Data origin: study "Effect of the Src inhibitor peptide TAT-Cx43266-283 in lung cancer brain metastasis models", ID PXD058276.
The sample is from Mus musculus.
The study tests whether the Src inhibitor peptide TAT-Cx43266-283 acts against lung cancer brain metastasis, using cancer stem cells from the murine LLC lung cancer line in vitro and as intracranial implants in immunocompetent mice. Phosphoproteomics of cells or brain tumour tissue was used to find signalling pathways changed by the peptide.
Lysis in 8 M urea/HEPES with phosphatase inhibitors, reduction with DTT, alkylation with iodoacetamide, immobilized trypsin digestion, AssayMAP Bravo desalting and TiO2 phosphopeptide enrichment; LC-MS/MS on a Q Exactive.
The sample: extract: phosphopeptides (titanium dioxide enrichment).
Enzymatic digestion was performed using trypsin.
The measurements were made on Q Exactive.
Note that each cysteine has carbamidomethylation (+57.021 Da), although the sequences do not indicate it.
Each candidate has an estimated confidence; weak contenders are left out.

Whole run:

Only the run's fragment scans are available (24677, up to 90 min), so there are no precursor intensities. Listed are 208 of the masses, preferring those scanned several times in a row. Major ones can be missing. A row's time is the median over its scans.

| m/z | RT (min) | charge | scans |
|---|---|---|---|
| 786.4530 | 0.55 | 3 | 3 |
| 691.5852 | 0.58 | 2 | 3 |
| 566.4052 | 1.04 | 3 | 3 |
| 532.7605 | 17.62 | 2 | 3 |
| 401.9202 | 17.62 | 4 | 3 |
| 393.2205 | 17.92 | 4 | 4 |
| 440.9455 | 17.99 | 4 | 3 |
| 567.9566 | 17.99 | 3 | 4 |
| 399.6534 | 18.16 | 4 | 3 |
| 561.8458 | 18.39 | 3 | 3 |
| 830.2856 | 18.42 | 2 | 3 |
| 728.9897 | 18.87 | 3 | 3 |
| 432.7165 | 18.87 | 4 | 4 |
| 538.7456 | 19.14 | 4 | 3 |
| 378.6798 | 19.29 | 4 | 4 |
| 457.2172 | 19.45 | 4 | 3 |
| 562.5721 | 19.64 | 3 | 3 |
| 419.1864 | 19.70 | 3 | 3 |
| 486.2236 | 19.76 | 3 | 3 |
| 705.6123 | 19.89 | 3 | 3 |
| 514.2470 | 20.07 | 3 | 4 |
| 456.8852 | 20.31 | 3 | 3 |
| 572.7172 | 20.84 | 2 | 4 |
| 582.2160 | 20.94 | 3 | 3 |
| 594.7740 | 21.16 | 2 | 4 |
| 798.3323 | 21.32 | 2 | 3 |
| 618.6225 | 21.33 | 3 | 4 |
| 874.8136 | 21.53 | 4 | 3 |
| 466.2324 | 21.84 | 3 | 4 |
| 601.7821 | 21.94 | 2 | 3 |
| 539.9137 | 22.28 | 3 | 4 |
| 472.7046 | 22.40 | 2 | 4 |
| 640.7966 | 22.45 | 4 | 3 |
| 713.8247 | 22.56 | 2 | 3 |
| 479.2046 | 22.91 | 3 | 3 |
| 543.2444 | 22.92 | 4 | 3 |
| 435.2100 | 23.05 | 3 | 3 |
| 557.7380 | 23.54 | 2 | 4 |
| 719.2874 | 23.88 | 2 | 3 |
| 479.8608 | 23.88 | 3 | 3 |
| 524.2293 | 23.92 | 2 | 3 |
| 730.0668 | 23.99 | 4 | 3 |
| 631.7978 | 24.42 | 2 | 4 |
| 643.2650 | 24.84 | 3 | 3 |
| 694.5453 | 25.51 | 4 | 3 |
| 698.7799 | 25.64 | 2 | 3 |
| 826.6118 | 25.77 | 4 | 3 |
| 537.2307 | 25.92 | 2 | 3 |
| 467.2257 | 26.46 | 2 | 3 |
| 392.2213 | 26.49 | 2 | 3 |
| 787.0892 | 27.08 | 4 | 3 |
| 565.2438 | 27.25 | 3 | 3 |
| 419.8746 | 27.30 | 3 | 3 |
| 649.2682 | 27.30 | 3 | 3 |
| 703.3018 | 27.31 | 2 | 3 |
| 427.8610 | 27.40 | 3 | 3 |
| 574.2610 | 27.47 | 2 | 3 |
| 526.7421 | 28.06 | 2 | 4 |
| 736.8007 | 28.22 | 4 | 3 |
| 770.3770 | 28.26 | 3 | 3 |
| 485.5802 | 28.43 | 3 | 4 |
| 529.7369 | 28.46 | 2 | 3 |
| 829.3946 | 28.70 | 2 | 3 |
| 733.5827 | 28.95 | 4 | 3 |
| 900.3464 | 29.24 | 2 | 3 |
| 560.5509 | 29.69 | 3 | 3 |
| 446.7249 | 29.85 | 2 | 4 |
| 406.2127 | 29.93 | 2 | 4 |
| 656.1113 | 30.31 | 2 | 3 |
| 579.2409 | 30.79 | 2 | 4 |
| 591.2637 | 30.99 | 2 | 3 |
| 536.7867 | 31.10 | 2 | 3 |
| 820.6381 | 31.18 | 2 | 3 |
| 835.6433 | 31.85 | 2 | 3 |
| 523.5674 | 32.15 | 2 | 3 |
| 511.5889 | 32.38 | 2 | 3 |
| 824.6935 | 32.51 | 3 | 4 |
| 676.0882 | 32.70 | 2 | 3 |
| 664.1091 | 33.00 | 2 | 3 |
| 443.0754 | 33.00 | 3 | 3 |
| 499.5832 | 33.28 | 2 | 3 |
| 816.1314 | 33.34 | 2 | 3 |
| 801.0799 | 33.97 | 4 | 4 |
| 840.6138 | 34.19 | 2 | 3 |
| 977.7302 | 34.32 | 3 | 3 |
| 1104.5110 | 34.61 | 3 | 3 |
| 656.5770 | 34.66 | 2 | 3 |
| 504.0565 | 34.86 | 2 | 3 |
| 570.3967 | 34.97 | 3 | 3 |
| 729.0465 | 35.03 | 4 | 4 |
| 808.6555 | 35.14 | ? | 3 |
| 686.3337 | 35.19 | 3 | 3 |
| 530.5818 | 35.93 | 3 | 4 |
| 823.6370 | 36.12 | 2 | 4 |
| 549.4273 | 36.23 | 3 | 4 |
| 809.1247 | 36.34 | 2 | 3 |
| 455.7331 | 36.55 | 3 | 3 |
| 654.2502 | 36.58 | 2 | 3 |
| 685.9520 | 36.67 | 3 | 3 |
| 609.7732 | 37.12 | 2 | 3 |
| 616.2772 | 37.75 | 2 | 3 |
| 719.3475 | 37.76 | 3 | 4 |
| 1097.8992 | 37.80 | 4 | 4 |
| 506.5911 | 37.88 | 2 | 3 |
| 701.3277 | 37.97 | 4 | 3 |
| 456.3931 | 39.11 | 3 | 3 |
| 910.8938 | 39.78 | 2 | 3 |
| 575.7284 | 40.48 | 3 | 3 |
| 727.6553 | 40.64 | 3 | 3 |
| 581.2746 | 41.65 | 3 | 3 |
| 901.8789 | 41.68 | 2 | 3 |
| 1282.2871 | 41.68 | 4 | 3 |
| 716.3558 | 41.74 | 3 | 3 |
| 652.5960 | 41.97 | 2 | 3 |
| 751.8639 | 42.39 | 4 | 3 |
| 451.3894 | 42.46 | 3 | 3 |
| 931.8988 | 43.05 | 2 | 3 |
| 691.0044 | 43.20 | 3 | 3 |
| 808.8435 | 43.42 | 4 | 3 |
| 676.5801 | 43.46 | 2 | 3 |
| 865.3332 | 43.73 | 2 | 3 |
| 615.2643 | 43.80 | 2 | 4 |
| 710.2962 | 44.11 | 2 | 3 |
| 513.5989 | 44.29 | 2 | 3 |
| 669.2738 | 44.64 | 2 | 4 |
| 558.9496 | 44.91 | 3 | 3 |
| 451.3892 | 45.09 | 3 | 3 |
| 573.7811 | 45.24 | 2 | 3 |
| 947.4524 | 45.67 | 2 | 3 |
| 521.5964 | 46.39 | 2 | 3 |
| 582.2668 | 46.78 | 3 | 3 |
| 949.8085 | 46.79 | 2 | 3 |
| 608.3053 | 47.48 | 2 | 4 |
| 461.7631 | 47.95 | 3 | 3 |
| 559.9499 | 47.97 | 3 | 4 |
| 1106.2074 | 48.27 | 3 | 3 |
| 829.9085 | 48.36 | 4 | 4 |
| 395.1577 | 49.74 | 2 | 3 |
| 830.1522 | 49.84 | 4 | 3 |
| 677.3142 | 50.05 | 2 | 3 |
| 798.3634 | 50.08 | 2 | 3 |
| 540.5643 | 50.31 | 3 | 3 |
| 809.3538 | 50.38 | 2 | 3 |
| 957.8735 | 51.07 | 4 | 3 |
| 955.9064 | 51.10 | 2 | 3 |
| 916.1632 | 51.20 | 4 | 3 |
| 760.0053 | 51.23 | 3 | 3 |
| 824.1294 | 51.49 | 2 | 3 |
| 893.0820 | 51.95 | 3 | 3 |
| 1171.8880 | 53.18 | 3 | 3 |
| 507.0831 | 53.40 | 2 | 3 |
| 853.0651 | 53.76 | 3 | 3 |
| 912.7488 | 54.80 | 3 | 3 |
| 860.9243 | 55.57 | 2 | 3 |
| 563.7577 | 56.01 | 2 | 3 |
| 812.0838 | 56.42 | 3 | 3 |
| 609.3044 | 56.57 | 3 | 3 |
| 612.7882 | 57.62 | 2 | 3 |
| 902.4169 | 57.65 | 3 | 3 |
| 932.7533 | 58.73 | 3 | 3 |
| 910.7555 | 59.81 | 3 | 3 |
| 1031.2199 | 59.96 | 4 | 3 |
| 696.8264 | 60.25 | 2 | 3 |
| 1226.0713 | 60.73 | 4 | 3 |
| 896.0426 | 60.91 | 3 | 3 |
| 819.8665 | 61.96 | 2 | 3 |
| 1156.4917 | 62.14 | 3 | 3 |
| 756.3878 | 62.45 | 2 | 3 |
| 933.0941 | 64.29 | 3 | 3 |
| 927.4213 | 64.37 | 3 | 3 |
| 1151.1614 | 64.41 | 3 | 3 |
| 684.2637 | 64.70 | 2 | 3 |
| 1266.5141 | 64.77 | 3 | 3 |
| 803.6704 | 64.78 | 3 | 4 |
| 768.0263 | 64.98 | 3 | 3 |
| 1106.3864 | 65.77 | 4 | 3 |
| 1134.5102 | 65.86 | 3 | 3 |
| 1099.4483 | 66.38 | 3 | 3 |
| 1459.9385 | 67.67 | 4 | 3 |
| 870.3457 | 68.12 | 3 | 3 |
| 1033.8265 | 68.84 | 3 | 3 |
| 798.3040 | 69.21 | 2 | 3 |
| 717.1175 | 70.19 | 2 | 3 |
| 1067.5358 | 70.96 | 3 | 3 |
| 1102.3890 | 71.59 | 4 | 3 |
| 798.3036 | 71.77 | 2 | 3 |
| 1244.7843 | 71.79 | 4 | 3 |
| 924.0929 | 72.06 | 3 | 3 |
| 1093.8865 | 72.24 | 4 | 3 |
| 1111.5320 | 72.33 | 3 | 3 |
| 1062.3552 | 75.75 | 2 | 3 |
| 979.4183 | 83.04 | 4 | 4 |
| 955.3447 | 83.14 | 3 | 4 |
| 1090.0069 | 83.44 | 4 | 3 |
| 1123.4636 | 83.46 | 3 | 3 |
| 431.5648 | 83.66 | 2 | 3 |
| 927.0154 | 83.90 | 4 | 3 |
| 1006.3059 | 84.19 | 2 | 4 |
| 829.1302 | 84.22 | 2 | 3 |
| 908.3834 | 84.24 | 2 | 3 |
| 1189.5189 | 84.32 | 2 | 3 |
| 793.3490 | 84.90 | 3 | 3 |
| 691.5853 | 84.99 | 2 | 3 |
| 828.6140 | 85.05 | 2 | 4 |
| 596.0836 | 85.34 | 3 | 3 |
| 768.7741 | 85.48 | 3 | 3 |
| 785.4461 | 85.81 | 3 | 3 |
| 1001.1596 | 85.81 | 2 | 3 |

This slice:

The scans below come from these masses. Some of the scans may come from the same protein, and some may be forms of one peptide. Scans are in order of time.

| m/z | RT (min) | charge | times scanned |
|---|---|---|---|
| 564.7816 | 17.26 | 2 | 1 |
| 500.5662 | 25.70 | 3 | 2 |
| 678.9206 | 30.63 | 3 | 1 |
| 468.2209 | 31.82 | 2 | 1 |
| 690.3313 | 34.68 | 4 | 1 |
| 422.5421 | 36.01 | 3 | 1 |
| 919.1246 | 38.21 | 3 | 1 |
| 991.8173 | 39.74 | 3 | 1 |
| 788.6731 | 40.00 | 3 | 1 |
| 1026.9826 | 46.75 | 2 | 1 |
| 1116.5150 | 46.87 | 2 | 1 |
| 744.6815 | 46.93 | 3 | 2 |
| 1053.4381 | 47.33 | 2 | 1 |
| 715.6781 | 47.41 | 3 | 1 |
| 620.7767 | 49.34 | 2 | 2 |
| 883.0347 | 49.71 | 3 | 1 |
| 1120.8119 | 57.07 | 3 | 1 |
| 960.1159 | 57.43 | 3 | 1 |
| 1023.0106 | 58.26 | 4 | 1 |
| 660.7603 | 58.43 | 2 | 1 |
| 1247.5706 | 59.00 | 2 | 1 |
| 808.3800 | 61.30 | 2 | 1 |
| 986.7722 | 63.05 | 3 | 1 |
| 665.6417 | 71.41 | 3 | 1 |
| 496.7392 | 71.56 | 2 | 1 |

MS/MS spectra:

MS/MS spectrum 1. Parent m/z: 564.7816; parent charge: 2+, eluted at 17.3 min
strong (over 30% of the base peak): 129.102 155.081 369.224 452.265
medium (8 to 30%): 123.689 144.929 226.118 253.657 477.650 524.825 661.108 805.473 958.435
Top hit: GPAPQKT(ph)PPR, highly likely, 90%
Peak assignments: y3 369.224, b2 155.081, y4-98 452.265, y7-98 805.473, b3 226.118

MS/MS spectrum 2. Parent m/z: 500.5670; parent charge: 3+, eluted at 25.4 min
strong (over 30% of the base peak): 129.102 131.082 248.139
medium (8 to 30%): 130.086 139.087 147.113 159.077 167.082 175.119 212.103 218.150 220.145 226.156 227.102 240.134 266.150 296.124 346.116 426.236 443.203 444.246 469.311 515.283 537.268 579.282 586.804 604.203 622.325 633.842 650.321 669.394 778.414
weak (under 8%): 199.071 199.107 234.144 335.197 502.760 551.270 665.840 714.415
Top hit: ASAVS(ph)PEKAPM(ox)TSK, almost certain, 99%
Peak assignments: y1-18 129.102, a2 131.082, y1 147.113, b2 159.077, y1-17 130.086, y5 579.282, y6 650.321, y7 778.414, y10-98^2 537.268, y11-98^2 586.804, y5-64 515.283, b3-18 212.103, y12-98^2 622.325, internal-PEKA 426.236, y7-64 714.415, y13-98^2 665.840, y2 234.144, y9^2 502.760, y3 335.197

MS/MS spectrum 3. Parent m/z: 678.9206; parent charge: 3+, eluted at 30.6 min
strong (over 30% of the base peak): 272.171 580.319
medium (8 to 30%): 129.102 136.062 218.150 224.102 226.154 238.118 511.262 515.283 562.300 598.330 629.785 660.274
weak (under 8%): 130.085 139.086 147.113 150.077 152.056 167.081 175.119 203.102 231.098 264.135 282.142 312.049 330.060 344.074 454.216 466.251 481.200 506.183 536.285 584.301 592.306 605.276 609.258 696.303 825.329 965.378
Top hit: HDDLQTDES(ph)SMDDGHPR, about even, 50%; else HDDLQTDESS(ph)MDDGHPR, less likely, 35%
Peak assignments (top candidate): y2 272.171, y1 175.119, y4 466.251, b5 609.258, y5-18^2 282.142, y6 696.303, b7 825.329, b4 481.200

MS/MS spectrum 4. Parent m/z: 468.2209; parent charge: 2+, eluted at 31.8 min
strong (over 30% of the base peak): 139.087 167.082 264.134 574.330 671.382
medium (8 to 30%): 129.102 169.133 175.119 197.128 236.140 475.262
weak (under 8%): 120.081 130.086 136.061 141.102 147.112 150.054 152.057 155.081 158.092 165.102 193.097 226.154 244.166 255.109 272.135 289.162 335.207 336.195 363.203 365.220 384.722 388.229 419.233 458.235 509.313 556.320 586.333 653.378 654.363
Top hit: S(ph)PPVSVNR, almost certain, 99%
Peak assignments: y6 671.382, b3-98 264.134, y5 574.330, b2-98 167.082, y4 475.262, y1 175.119, internal-PV-28 169.133, internal-PV 197.128, prec-98^2 419.233, y6^2 336.195, y2-17 272.135, y7^2 384.722, y1-17 158.092, y3 388.229, y6-18 653.378, b4-98 363.203, y4-17 458.235, y5-18 556.320, y2 289.162

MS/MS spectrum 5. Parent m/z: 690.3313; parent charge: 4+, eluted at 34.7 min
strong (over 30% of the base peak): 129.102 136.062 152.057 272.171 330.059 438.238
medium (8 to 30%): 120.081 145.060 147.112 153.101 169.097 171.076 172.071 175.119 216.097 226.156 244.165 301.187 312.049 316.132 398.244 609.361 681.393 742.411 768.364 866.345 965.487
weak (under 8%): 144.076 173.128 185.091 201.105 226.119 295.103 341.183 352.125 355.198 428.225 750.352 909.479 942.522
Top hit: SGAILHSS(ph)PESTSHQLHPMPPDKPK, about even, 50%; else SGAILHSSPES(ph)TSHQLHPMPPDKPK, less likely, 10%; else SGAILHSSPESTS(ph)HQLHPMPPDKPK, less likely, 10%; else SGAILHS(ph)SPESTSHQLHPMPPDKPK, less likely, 10%
Peak assignments (top candidate): y1-18 129.102, y6 681.393, y2 244.165, y2-18 226.156, b3 216.097, b2 145.060, y1 147.112, y8 909.479

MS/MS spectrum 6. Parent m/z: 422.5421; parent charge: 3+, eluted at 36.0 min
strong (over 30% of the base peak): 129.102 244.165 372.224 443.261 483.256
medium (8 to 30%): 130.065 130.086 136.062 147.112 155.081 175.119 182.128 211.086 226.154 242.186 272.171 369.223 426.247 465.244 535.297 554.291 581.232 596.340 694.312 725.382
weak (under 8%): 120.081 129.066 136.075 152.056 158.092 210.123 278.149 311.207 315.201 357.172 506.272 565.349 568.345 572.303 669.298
Top hit: KLS(ph)GDLEAGAPK, almost certain, 99%
Peak assignments: y2 244.165, y1-18 129.102, y5 443.261, b5-98 483.256, y4 372.224, b5 581.232, y2-18 226.154, b6-98 596.340, b2 242.186, y1 147.112, y1-17 130.086, y6-18 554.291, b7-98 725.382, b6 694.312, y3 315.201, y6 572.303, internal-AG 129.066, b3-98 311.207

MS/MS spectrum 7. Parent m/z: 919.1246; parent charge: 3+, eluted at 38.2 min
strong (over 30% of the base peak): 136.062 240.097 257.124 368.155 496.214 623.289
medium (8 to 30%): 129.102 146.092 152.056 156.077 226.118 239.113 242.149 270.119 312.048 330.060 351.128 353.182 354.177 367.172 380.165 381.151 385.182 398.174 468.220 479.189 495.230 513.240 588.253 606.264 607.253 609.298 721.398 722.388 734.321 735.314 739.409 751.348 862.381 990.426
Top hit: QQQQLLIQQQQQQQQQQPQQNH, highly likely, 90%
Peak assignments: y5 623.289, b2-17 240.097, b3-17 368.155, b2 257.124, b4-17 496.214, b3 385.182, b5-17 609.298, b2-18 239.113, y6-17 734.321, y5-17 606.264, b4-18 495.230, b3-18 367.172, b4 513.240, internal-PQQN 468.220, y3-17 381.151, y1 156.077, b6-18 721.398, b6-17 722.388, y2 270.119, internal-QP 226.118, internal-QL 242.149, y3-18 380.165, internal-QQP 354.177, b6 739.409, y3 398.174, y7-17 862.381, y6 751.348

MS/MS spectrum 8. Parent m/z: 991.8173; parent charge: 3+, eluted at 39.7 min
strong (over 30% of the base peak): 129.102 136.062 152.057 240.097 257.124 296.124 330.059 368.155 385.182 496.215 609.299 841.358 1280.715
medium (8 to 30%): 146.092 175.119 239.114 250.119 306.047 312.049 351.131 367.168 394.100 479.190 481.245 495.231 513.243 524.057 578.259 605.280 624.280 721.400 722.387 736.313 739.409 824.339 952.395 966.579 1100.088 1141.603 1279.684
Against scan 7, the neutral mass is about 218.08 Da heavier. Recurring here: scan 7's b2, b3, b4 and b6. Moved by the same mass: that scan's y5 to 841.358 (y7 here).
Top hit: QQQQLLIQQQQQQQQQQPQQNHMS, about even, 60%
Peak assignments: y7 841.358, b2 257.124, b3-17 368.155, b2-17 240.097, b4-17 496.215, b5-17 609.299, b3 385.182, b3-18 367.168, b2-18 239.114, b4-18 495.231, b6-17 722.387, b4 513.243, y8-17 952.395, b6-18 721.400, b6 739.409, internal-PQQNH 605.280, y7-17 824.339

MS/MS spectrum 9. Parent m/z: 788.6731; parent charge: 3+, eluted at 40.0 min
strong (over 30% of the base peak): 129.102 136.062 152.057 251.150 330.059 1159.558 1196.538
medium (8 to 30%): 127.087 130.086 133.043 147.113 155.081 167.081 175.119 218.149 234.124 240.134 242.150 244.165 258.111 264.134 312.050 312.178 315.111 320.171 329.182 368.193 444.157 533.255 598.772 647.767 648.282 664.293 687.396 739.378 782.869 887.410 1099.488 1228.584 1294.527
Top hit: GPCEGAIQEKPPDGS(ph)LDGEEAK, highly likely, 90%
Peak assignments: y1-18 129.102, y12-98 1196.538, b3 315.111, a2 127.087, y5 533.255, b2 155.081, immonium C(cam) 133.043, y2 218.149, y1 147.113, y12-98^2 598.772, y1-17 130.086, y11-98 1099.488, y9-98 887.410, b4 444.157, y3-18 329.182, y12^2 647.767, internal-GAI 242.150, y6 648.282, y12 1294.527

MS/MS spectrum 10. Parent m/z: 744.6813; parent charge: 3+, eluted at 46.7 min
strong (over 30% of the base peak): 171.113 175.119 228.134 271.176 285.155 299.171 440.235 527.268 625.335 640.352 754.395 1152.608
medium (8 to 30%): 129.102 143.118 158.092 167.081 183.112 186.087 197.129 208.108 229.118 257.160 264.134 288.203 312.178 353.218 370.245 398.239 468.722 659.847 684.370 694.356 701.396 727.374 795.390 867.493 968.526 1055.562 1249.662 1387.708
Top hit: LGGAVEDSSS(ph)PPSTLNLSGAHR, highly likely, 95%
Peak assignments: y5 527.268, y7 754.395, b3 228.134, y12^2 625.335, a4 271.176, y11 1152.608, b4 299.171, y1 175.119, y6 640.352, b2 171.113, internal-GGAV 285.155, y4 440.235, y12 1249.662, a5 370.245, y10 1055.562, y9 968.526, internal-GGA 186.087, a2 143.118, y5^2 264.134, y2 312.178, b5 398.239, internal-VE 229.118, y13-98^2 659.847, y1-17 158.092

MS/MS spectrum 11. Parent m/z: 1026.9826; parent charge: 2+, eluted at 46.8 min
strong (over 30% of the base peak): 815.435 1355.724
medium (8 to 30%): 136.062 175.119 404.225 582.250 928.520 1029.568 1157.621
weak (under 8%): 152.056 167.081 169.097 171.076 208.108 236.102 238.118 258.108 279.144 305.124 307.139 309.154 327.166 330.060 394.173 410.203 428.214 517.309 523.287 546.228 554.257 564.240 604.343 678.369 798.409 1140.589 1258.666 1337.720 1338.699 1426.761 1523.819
Top hit: STSSS(ph)PAPTQTLPNSITQR, about even, 50%; else S(ph)TSSSPAPTQTLPNSITQR, less likely, 15%; else STS(ph)SSPAPTQTLPNSITQR, less likely, 10%; else STSS(ph)SPAPTQTLPNSITQR, less likely, 10%
Peak assignments (top candidate): y7 815.435, y12 1355.724, y9 1029.568, y8 928.520, y3 404.225, y1 175.119, y10 1157.621, y14 1523.819, internal-PTQ-18 309.154, y12^2 678.369, internal-PTQ 327.166, y7-17 798.409, y12-17 1338.699, y13 1426.761, b3-18 258.108, y12-18 1337.720, y11 1258.666, internal-PTQT 428.214, b2-18 171.076, y5 604.343, y10-17 1140.589, internal-PA 169.097, y4 517.309

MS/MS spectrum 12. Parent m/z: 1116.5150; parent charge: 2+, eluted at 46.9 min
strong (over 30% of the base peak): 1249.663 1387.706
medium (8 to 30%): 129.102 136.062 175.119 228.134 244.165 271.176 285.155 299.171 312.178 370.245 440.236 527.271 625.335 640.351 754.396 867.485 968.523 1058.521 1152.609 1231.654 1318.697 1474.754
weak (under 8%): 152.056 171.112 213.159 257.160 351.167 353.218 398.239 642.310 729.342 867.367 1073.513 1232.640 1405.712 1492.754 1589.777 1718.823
Same neutral mass as scan 10, in a different charge state and at about the same time. The peaks in common include scan 10's y4, y5, y6, y7, y9, y11, y12 and y12^2.
Top hit: LGGAVEDSSS(ph)PPSTLNLSGAHR, almost certain, 98%
Peak assignments: y12 1249.663, y5 527.271, y1 175.119, y11 1152.609, b4 299.171, y7 754.396, y4 440.236, a4 271.176, y6 640.351, b3 228.134, internal-GGAV 285.155, y12^2 625.335, y12-18 1231.654, y2 312.178, a5 370.245, y9 968.523, y13-98 1318.697, y8 867.485, b5 398.239, y12-17 1232.640, y15-98 1492.754, b8 729.342, b2 171.112, b7 642.310, y14-98 1405.712

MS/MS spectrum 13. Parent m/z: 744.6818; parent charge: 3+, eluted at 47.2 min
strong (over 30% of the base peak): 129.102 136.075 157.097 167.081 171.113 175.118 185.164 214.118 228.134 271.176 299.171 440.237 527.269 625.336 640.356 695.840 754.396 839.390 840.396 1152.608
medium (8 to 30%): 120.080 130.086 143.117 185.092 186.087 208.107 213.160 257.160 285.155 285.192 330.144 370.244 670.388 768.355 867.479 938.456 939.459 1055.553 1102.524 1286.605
Same precursor as scan 10. Recurring here: scan 10's y1, y4, y5, y6, y7, y10, y11 and y12^2.
Top hit: LGGAVEDSSS(ph)PPSTLNLSGAHR, about even, 60%; else LGGAVEDSS(ph)SPPSTLNLSGAHR, less likely, 20%; else LGGAVEDS(ph)SSPPSTLNLSGAHR, less likely, 15%
Peak assignments (top candidate): y5 527.269, y7 754.396, y1 175.118, b3 228.134, y12^2 625.336, y11 1152.608, b4 299.171, internal-PS-28 157.097, a4 271.176, b2 171.113, y4 440.237, internal-PS-18 167.081, y6 640.356, internal-GGA 186.087, internal-PS 185.092, internal-GGAV 285.155, y8 867.479, y10 1055.553, a2 143.117

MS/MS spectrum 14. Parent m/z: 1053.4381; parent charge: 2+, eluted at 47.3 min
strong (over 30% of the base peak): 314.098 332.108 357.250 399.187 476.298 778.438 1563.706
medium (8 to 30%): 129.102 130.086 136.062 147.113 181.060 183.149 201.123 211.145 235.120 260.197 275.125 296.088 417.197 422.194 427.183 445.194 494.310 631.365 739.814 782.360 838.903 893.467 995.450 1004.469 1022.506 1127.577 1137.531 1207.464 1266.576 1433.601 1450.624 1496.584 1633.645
Top hit: ESDILS(ph)DEDEDFHHPLK, almost certain, 99%
Peak assignments: y3 357.250, y13-98 1563.706, b3 332.108, b3-18 314.098, y4-18 476.298, y6 778.438, y4 494.310, y1 147.113, b4-18 427.183, a4 417.197, y9 1137.531, internal-PL-28 183.149, y8 1022.506, y12-98 1450.624, internal-HP 235.120, y1-18 129.102, y10 1266.576, y2 260.197, y13-98^2 782.360, b4 445.194, y7 893.467, internal-PL 211.145, internal-HH 275.125, y1-17 130.086, y14-98^2 838.903, internal-FHH 422.194, y5 631.365

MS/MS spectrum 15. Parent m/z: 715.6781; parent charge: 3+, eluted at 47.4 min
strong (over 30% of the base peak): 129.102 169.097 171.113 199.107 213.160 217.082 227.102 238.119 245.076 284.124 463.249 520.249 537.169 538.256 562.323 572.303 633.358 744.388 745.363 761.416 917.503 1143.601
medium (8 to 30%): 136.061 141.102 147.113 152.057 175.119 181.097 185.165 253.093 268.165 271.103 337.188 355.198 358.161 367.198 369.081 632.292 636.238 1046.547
Top hit: NSS(ph)PAVPAPTPEGVQAVNTTK, more likely than not, 80%; else NS(ph)SPAVPAPTPEGVQAVNTTK, less likely, 20%
Peak assignments (top candidate): y11 1143.601, y9 917.503, y11^2 572.303, y6 633.358, y7 761.416, b6-98 538.256, y1-18 129.102, y4 463.249, y5 562.323, y7-17 744.388, internal-PEG 284.124, b5 537.169, b3-98 271.103, y10 1046.547, y1 147.113, internal-PAV 268.165, b3 369.081, b6 636.238, internal-PAPT 367.198

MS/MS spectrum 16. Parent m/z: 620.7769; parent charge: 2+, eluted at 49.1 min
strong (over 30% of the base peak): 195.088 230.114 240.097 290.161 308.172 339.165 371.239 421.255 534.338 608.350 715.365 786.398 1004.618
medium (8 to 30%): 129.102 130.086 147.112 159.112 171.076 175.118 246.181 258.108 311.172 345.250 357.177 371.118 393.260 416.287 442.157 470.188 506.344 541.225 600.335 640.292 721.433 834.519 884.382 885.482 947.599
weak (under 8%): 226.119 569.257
Top hit: (ac)-AGSVADS(ph)DAVVK, almost certain, 99%
Peak assignments: b3-18 240.097, y8-98 786.398, y7-98 715.365, b4-18 339.165, a3 230.114, b3 258.108, y2 246.181, y1 147.112, b2 171.076, y8 884.382, y4 416.287, y1-18 129.102, y6-98 600.335, y1-17 130.086, y3 345.250, b4 357.177

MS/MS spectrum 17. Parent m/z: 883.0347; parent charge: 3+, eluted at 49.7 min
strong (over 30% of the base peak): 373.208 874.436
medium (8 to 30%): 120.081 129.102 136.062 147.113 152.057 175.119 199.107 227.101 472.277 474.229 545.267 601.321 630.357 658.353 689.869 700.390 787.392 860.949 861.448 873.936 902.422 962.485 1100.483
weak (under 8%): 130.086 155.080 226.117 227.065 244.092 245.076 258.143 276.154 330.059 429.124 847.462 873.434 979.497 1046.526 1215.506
Top hit: SRTEALEDS(ph)EDEDQDFVEVPEK, almost certain, 99%
Peak assignments: y3 373.208, b6 658.353, b7 787.392, internal-PE 227.101, y1 147.113, y4 472.277, b5 545.267, y1-18 129.102, internal-PE-28 199.107, y8 962.485, y5 601.321, b8 902.422, b4 474.229, immonium F 120.081, b10-98 1100.483, y6 700.390, a6 630.357, y7 847.462, y1-17 130.086, internal-DQ 244.092, internal-ED 245.076, y2-18 258.143, b11-98 1215.506, y2 276.154, internal-ED-18 227.065

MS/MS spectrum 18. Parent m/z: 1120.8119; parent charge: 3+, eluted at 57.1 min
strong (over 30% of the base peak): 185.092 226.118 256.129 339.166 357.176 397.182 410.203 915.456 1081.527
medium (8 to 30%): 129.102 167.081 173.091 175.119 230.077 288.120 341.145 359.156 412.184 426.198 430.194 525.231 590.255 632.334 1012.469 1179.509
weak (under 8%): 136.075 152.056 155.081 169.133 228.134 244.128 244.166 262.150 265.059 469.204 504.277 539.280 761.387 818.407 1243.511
Top hit: (ac)-AAATADPGAGNPQAGDSSGGDSGGGLPS(ph)PGEQELSR, highly likely, 90%
Peak assignments: y10-98 1081.527, b2 185.092, b3 256.129, b4-18 339.166, y8 915.456, internal-PQ 226.118, b5-18 410.203, b4 357.176, internal-GNPQ 397.182, y5 632.334, internal-AT 173.091, internal-ATAD 359.156, b2-18 167.081, internal-ADPG 341.145, y10 1179.509, y1 175.119, internal-PGEQ 412.184, y10^2 590.255, b6-18 525.231, internal-TAD 288.120, internal-GGD 230.077, a3 228.134, internal-PS(ph) 265.059, y4 504.277, y4-17^2 244.128, internal-PG 155.081, y2 262.150, internal-PQAGD 469.204, y7 818.407, y6 761.387

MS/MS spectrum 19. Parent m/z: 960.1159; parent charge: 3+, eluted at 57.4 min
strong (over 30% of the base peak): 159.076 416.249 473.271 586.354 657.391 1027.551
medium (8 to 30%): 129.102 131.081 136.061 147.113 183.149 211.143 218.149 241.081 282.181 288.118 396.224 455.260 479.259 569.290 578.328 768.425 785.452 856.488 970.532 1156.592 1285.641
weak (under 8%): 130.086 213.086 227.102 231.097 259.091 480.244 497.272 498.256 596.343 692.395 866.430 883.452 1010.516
Top hit: SAEPLANTVLAS(ph)ETEEEGNAQALGPTAK, more likely than not, 75%; else SAEPLANTVLASET(ph)EEEGNAQALGPTAK, less likely, 20%
Peak assignments (top candidate): y5 473.271, y4 416.249, y7 657.391, y6 586.354, y11 1027.551, b2 159.076, a2 131.081, y9 856.488, y8 785.452, internal-PLAN 396.224, internal-PL 211.143, internal-PL-28 183.149, y8-17 768.425, internal-PLA 282.181, y2 218.149, y1-18 129.102, b3 288.118, y10 970.532, b6 569.290, y12 1156.592, y1 147.113, internal-EE-18 241.081, y13 1285.641, y5-18 455.260, internal-EP 227.102, internal-PLANT 497.272, internal-EE 259.091, y1-17 130.086, b9-17 866.430, b5 498.256, internal-ET-18 213.086, internal-PLANTV 596.343, internal-ET 231.097, b9 883.452, b5-18 480.244, y11-17 1010.516

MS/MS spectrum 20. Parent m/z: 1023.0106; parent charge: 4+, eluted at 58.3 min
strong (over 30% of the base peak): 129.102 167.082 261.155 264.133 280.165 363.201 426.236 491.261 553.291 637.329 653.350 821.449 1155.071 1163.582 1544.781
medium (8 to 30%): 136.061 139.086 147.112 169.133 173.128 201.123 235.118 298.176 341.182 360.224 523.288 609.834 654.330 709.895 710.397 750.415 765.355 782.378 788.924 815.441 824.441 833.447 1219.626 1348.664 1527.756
Top hit: S(ph)PPVQPHTPVTISLGTAPSLQNNQPVEFNHAINYVNK, highly likely, 90%
Peak assignments: y20^2 1163.582, y13 1544.781, b3-98 264.133, y2 261.155, y5 637.329, b2-98 167.082, b5-98 491.261, b4-98 363.201, y20-17^2 1155.071, y7 821.449, internal-TPV-18 280.165, y1-18 129.102, internal-PSLQ 426.236, internal-VT 201.123, internal-VT-28 173.128, y11 1348.664, internal-PH 235.118, internal-TPV 298.176, y3 360.224, y4 523.288, y1 147.112, y13-17 1527.756, b17-98^2 833.447, y6 750.415, y10 1219.626

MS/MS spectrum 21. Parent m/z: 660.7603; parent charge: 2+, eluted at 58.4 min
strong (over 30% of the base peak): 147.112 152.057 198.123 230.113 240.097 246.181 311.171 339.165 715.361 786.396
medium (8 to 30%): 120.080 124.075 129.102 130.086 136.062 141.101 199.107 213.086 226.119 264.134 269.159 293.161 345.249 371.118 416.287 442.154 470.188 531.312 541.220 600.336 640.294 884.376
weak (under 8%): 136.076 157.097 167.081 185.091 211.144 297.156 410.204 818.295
Compared with scan 16, this peptide measures about 79.97 Da heavier. Recurring here: scan 16's y1, y2, y3, y4 and y8.
Top hit: (ac)-AGS(ph)VADS(ph)DAVVK, almost certain, 99%
Peak assignments: b3-98 240.097, y8-98 786.396, b4-98 339.165, y2 246.181, y7-98 715.361, y1 147.112, y1-18 129.102, y1-17 130.086, y4 416.287, y8 884.376, y6-98 600.336, y3 345.249, y5 531.312, b5-98 410.204

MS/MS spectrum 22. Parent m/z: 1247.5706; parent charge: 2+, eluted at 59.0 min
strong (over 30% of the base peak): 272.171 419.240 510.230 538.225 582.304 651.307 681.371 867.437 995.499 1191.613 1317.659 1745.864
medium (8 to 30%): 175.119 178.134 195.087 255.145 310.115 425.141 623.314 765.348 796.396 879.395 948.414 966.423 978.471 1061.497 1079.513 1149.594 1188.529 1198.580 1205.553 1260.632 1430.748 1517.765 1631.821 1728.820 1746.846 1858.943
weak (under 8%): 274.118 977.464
Top hit: LDDGHLNNSLGS(ph)PVQADVYFPR, almost certain, 99%
Peak assignments: y10 1191.613, y5 681.371, b5 538.225, y12-98 1317.659, y2 272.171, b6 651.307, a5 510.230, y4 582.304, y16-98 1745.864, y7 867.437, y8 995.499, y3 419.240, a6 623.314, b12-98 1205.553, y1 175.119, b7 765.348, y14-98 1517.765, y6 796.396, y2-17 255.145, b8 879.395, y13-98 1430.748, prec-98^2 1198.580, y15-98 1631.821, y11-98 1260.632, b10-18 1061.497, y17-98 1858.943, b9 966.423, internal-DGH 310.115, b9-18 948.414, internal-DDGH 425.141, internal-GH 195.087, y8-17 978.471, b10 1079.513

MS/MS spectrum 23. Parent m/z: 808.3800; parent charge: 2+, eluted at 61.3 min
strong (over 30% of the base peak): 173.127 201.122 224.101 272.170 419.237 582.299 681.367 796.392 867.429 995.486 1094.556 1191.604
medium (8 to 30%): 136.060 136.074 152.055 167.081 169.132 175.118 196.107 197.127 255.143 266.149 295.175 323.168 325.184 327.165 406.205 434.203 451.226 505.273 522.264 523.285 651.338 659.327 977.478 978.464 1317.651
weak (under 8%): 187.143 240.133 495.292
Relative to scan 22, this peptide measures about 878.38 Da lighter. Shared peaks include scan 22's y2, y3, y4, y5, y6, y7, y8 and y10.
Top hit: SLGS(ph)PVQADVYFPR, almost certain, 99%
Peak assignments: y8 995.486, a2 173.127, y7 867.429, y5 681.367, y2 272.170, y6 796.392, y10 1191.604, y9 1094.556, y3 419.237, b2 201.122, y4 582.299, y12-98 1317.651, y12-98^2 659.327, b4-98 327.165, y1 175.118, b6-98 523.285, y8-17 978.464, internal-PV-28 169.132, y8-18 977.478, y2-17 255.143, internal-PVQ 325.184, internal-PV 197.127, b7-98 651.338, immonium Y 136.074, b3-18 240.133

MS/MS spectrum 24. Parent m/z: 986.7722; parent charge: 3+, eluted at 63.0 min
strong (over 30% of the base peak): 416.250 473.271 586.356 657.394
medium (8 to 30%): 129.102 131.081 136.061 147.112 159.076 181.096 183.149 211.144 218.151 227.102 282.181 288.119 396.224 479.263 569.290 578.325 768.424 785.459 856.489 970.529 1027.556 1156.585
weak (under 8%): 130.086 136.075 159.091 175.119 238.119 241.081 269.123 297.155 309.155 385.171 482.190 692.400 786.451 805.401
Top hit: SAEPLANT(ph)VLAS(ph)ETEEEGNAQALGPTAK, about even, 60%; else SAEPLANT(ph)VLASET(ph)EEEGNAQALGPTAK, less likely, 25%; else SAEPLANTVLAS(ph)ET(ph)EEEGNAQALGPTAK, less likely, 10%
Peak assignments (top candidate): y5 473.271, y7 657.394, y6 586.356, y4 416.250, b2 159.076, a2 131.081, y11 1027.556, y9 856.489, internal-PL-28 183.149, y12 1156.585, y8 785.459, internal-PLAN 396.224, internal-PL 211.144, internal-PLA 282.181, y2 218.151, y8-17 768.424, y1-18 129.102, y10 970.529, b3 288.119, internal-EP 227.102, y1 147.112, b6 569.290, y1-17 130.086, b4 385.171

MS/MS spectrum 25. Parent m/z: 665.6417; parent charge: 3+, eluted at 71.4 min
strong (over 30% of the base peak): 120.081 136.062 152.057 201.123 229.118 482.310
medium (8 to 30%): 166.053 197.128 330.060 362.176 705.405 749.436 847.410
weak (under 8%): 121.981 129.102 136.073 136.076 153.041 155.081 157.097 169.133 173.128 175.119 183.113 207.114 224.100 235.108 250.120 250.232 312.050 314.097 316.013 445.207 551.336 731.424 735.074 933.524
Top hit: DLFSLDSEGPSPTS(ph)PPLR, highly likely, 85%
Peak assignments: a2 201.123, immonium F 120.081, y4 482.310, b2 229.118, y7-98 749.436, y7 847.410, y1 175.119, y5-98 551.336, b4-18 445.207, internal-FS 235.108, internal-GP 155.081, internal-FS-28 207.114, y9-98 933.524

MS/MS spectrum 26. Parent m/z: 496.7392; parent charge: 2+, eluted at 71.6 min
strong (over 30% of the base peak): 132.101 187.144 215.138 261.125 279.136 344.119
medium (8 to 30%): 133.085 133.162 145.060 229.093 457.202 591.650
Top hit: LTDSCVQGI, about even, 50%
Peak assignments: b2 215.138, a2 187.144, y1 132.101

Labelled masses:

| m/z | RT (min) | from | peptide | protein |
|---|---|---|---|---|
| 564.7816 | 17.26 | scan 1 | GPAPQKT(ph)PPR | Sec24a |
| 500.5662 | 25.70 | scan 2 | ASAVS(ph)PEKAPM(ox)TSK | Tcof1 |
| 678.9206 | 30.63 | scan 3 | HDDLQTDES(ph)SMDDGHPR (site uncertain) | Ranbp10 |
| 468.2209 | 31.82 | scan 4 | S(ph)PPVSVNR | Tcof1 |
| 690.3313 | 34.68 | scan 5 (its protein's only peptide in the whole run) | SGAILHSS(ph)PESTSHQLHPMPPDKPK (site uncertain) | Lzts1 (rests on one peptide) |
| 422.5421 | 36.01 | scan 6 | KLS(ph)GDLEAGAPK | Tcof1 |
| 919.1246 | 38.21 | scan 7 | QQQQLLIQQQQQQQQQQPQQNH | Lin7a |
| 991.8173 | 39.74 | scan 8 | QQQQLLIQQQQQQQQQQPQQNHMS (uncertain) | Lin7a, if the peptide is right |
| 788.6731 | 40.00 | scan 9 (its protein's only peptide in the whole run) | GPCEGAIQEKPPDGS(ph)LDGEEAK | Clic6 (rests on one peptide) |
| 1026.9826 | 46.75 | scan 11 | STSSS(ph)PAPTQTLPNSITQR (site uncertain) | Tcof1 |
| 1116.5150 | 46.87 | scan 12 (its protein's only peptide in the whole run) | LGGAVEDSSS(ph)PPSTLNLSGAHR | Atcay (rests on one peptide) |
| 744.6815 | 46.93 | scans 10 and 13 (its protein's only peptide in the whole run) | LGGAVEDSSS(ph)PPSTLNLSGAHR | Atcay (rests on one peptide) |
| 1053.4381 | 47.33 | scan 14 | ESDILS(ph)DEDEDFHHPLK | Tiam2 |
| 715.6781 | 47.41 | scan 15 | NSS(ph)PAVPAPTPEGVQAVNTTK (site uncertain) | Tcof1 |
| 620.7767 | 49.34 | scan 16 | (ac)-AGSVADS(ph)DAVVK | Lgalsl |
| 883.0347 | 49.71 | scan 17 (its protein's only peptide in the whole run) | SRTEALEDS(ph)EDEDQDFVEVPEK | Uvssa (rests on one peptide) |
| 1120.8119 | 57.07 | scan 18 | (ac)-AAATADPGAGNPQAGDSSGGDSGGGLPS(ph)PGEQELSR | Ranbp10 |
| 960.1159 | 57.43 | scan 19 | SAEPLANTVLAS(ph)ETEEEGNAQALGPTAK (site uncertain) | Tcof1 |
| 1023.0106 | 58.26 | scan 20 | S(ph)PPVQPHTPVTISLGTAPSLQNNQPVEFNHAINYVNK | Sin3a |
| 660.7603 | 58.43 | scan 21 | (ac)-AGS(ph)VADS(ph)DAVVK | Lgalsl |
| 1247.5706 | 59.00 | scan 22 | LDDGHLNNSLGS(ph)PVQADVYFPR | Lgalsl |
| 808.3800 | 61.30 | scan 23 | SLGS(ph)PVQADVYFPR | Lgalsl |
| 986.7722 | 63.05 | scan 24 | SAEPLANT(ph)VLAS(ph)ETEEEGNAQALGPTAK (site uncertain) | Tcof1 |
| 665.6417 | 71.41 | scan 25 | DLFSLDSEGPSPTS(ph)PPLR | Pagr1a |
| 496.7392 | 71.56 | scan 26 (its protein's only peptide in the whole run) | LTDSCVQGI (uncertain) | Isca2, if the peptide is right (rests on one peptide) |

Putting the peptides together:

- Scans 2, 4, 6, 11, 15, 19 and 24: 6 peptides of Treacle protein (Tcof1, O08784). These scans cover residues 158-185, 843-871, 1124-1142, 1189-1200 and 1212-1225 of its 1320 residues.
- Scans 3 and 18: 2 peptides of Ran-binding protein 10 (Ranbp10, Q6VN19). These scans cover residues 2-37 and 481-497 of its 620 residues.
- Scans 16, 21, 22 and 23: 3 peptides of Galectin-related protein (Lgalsl, Q8VED9). These scans cover residues 2-35 of its 172 residues.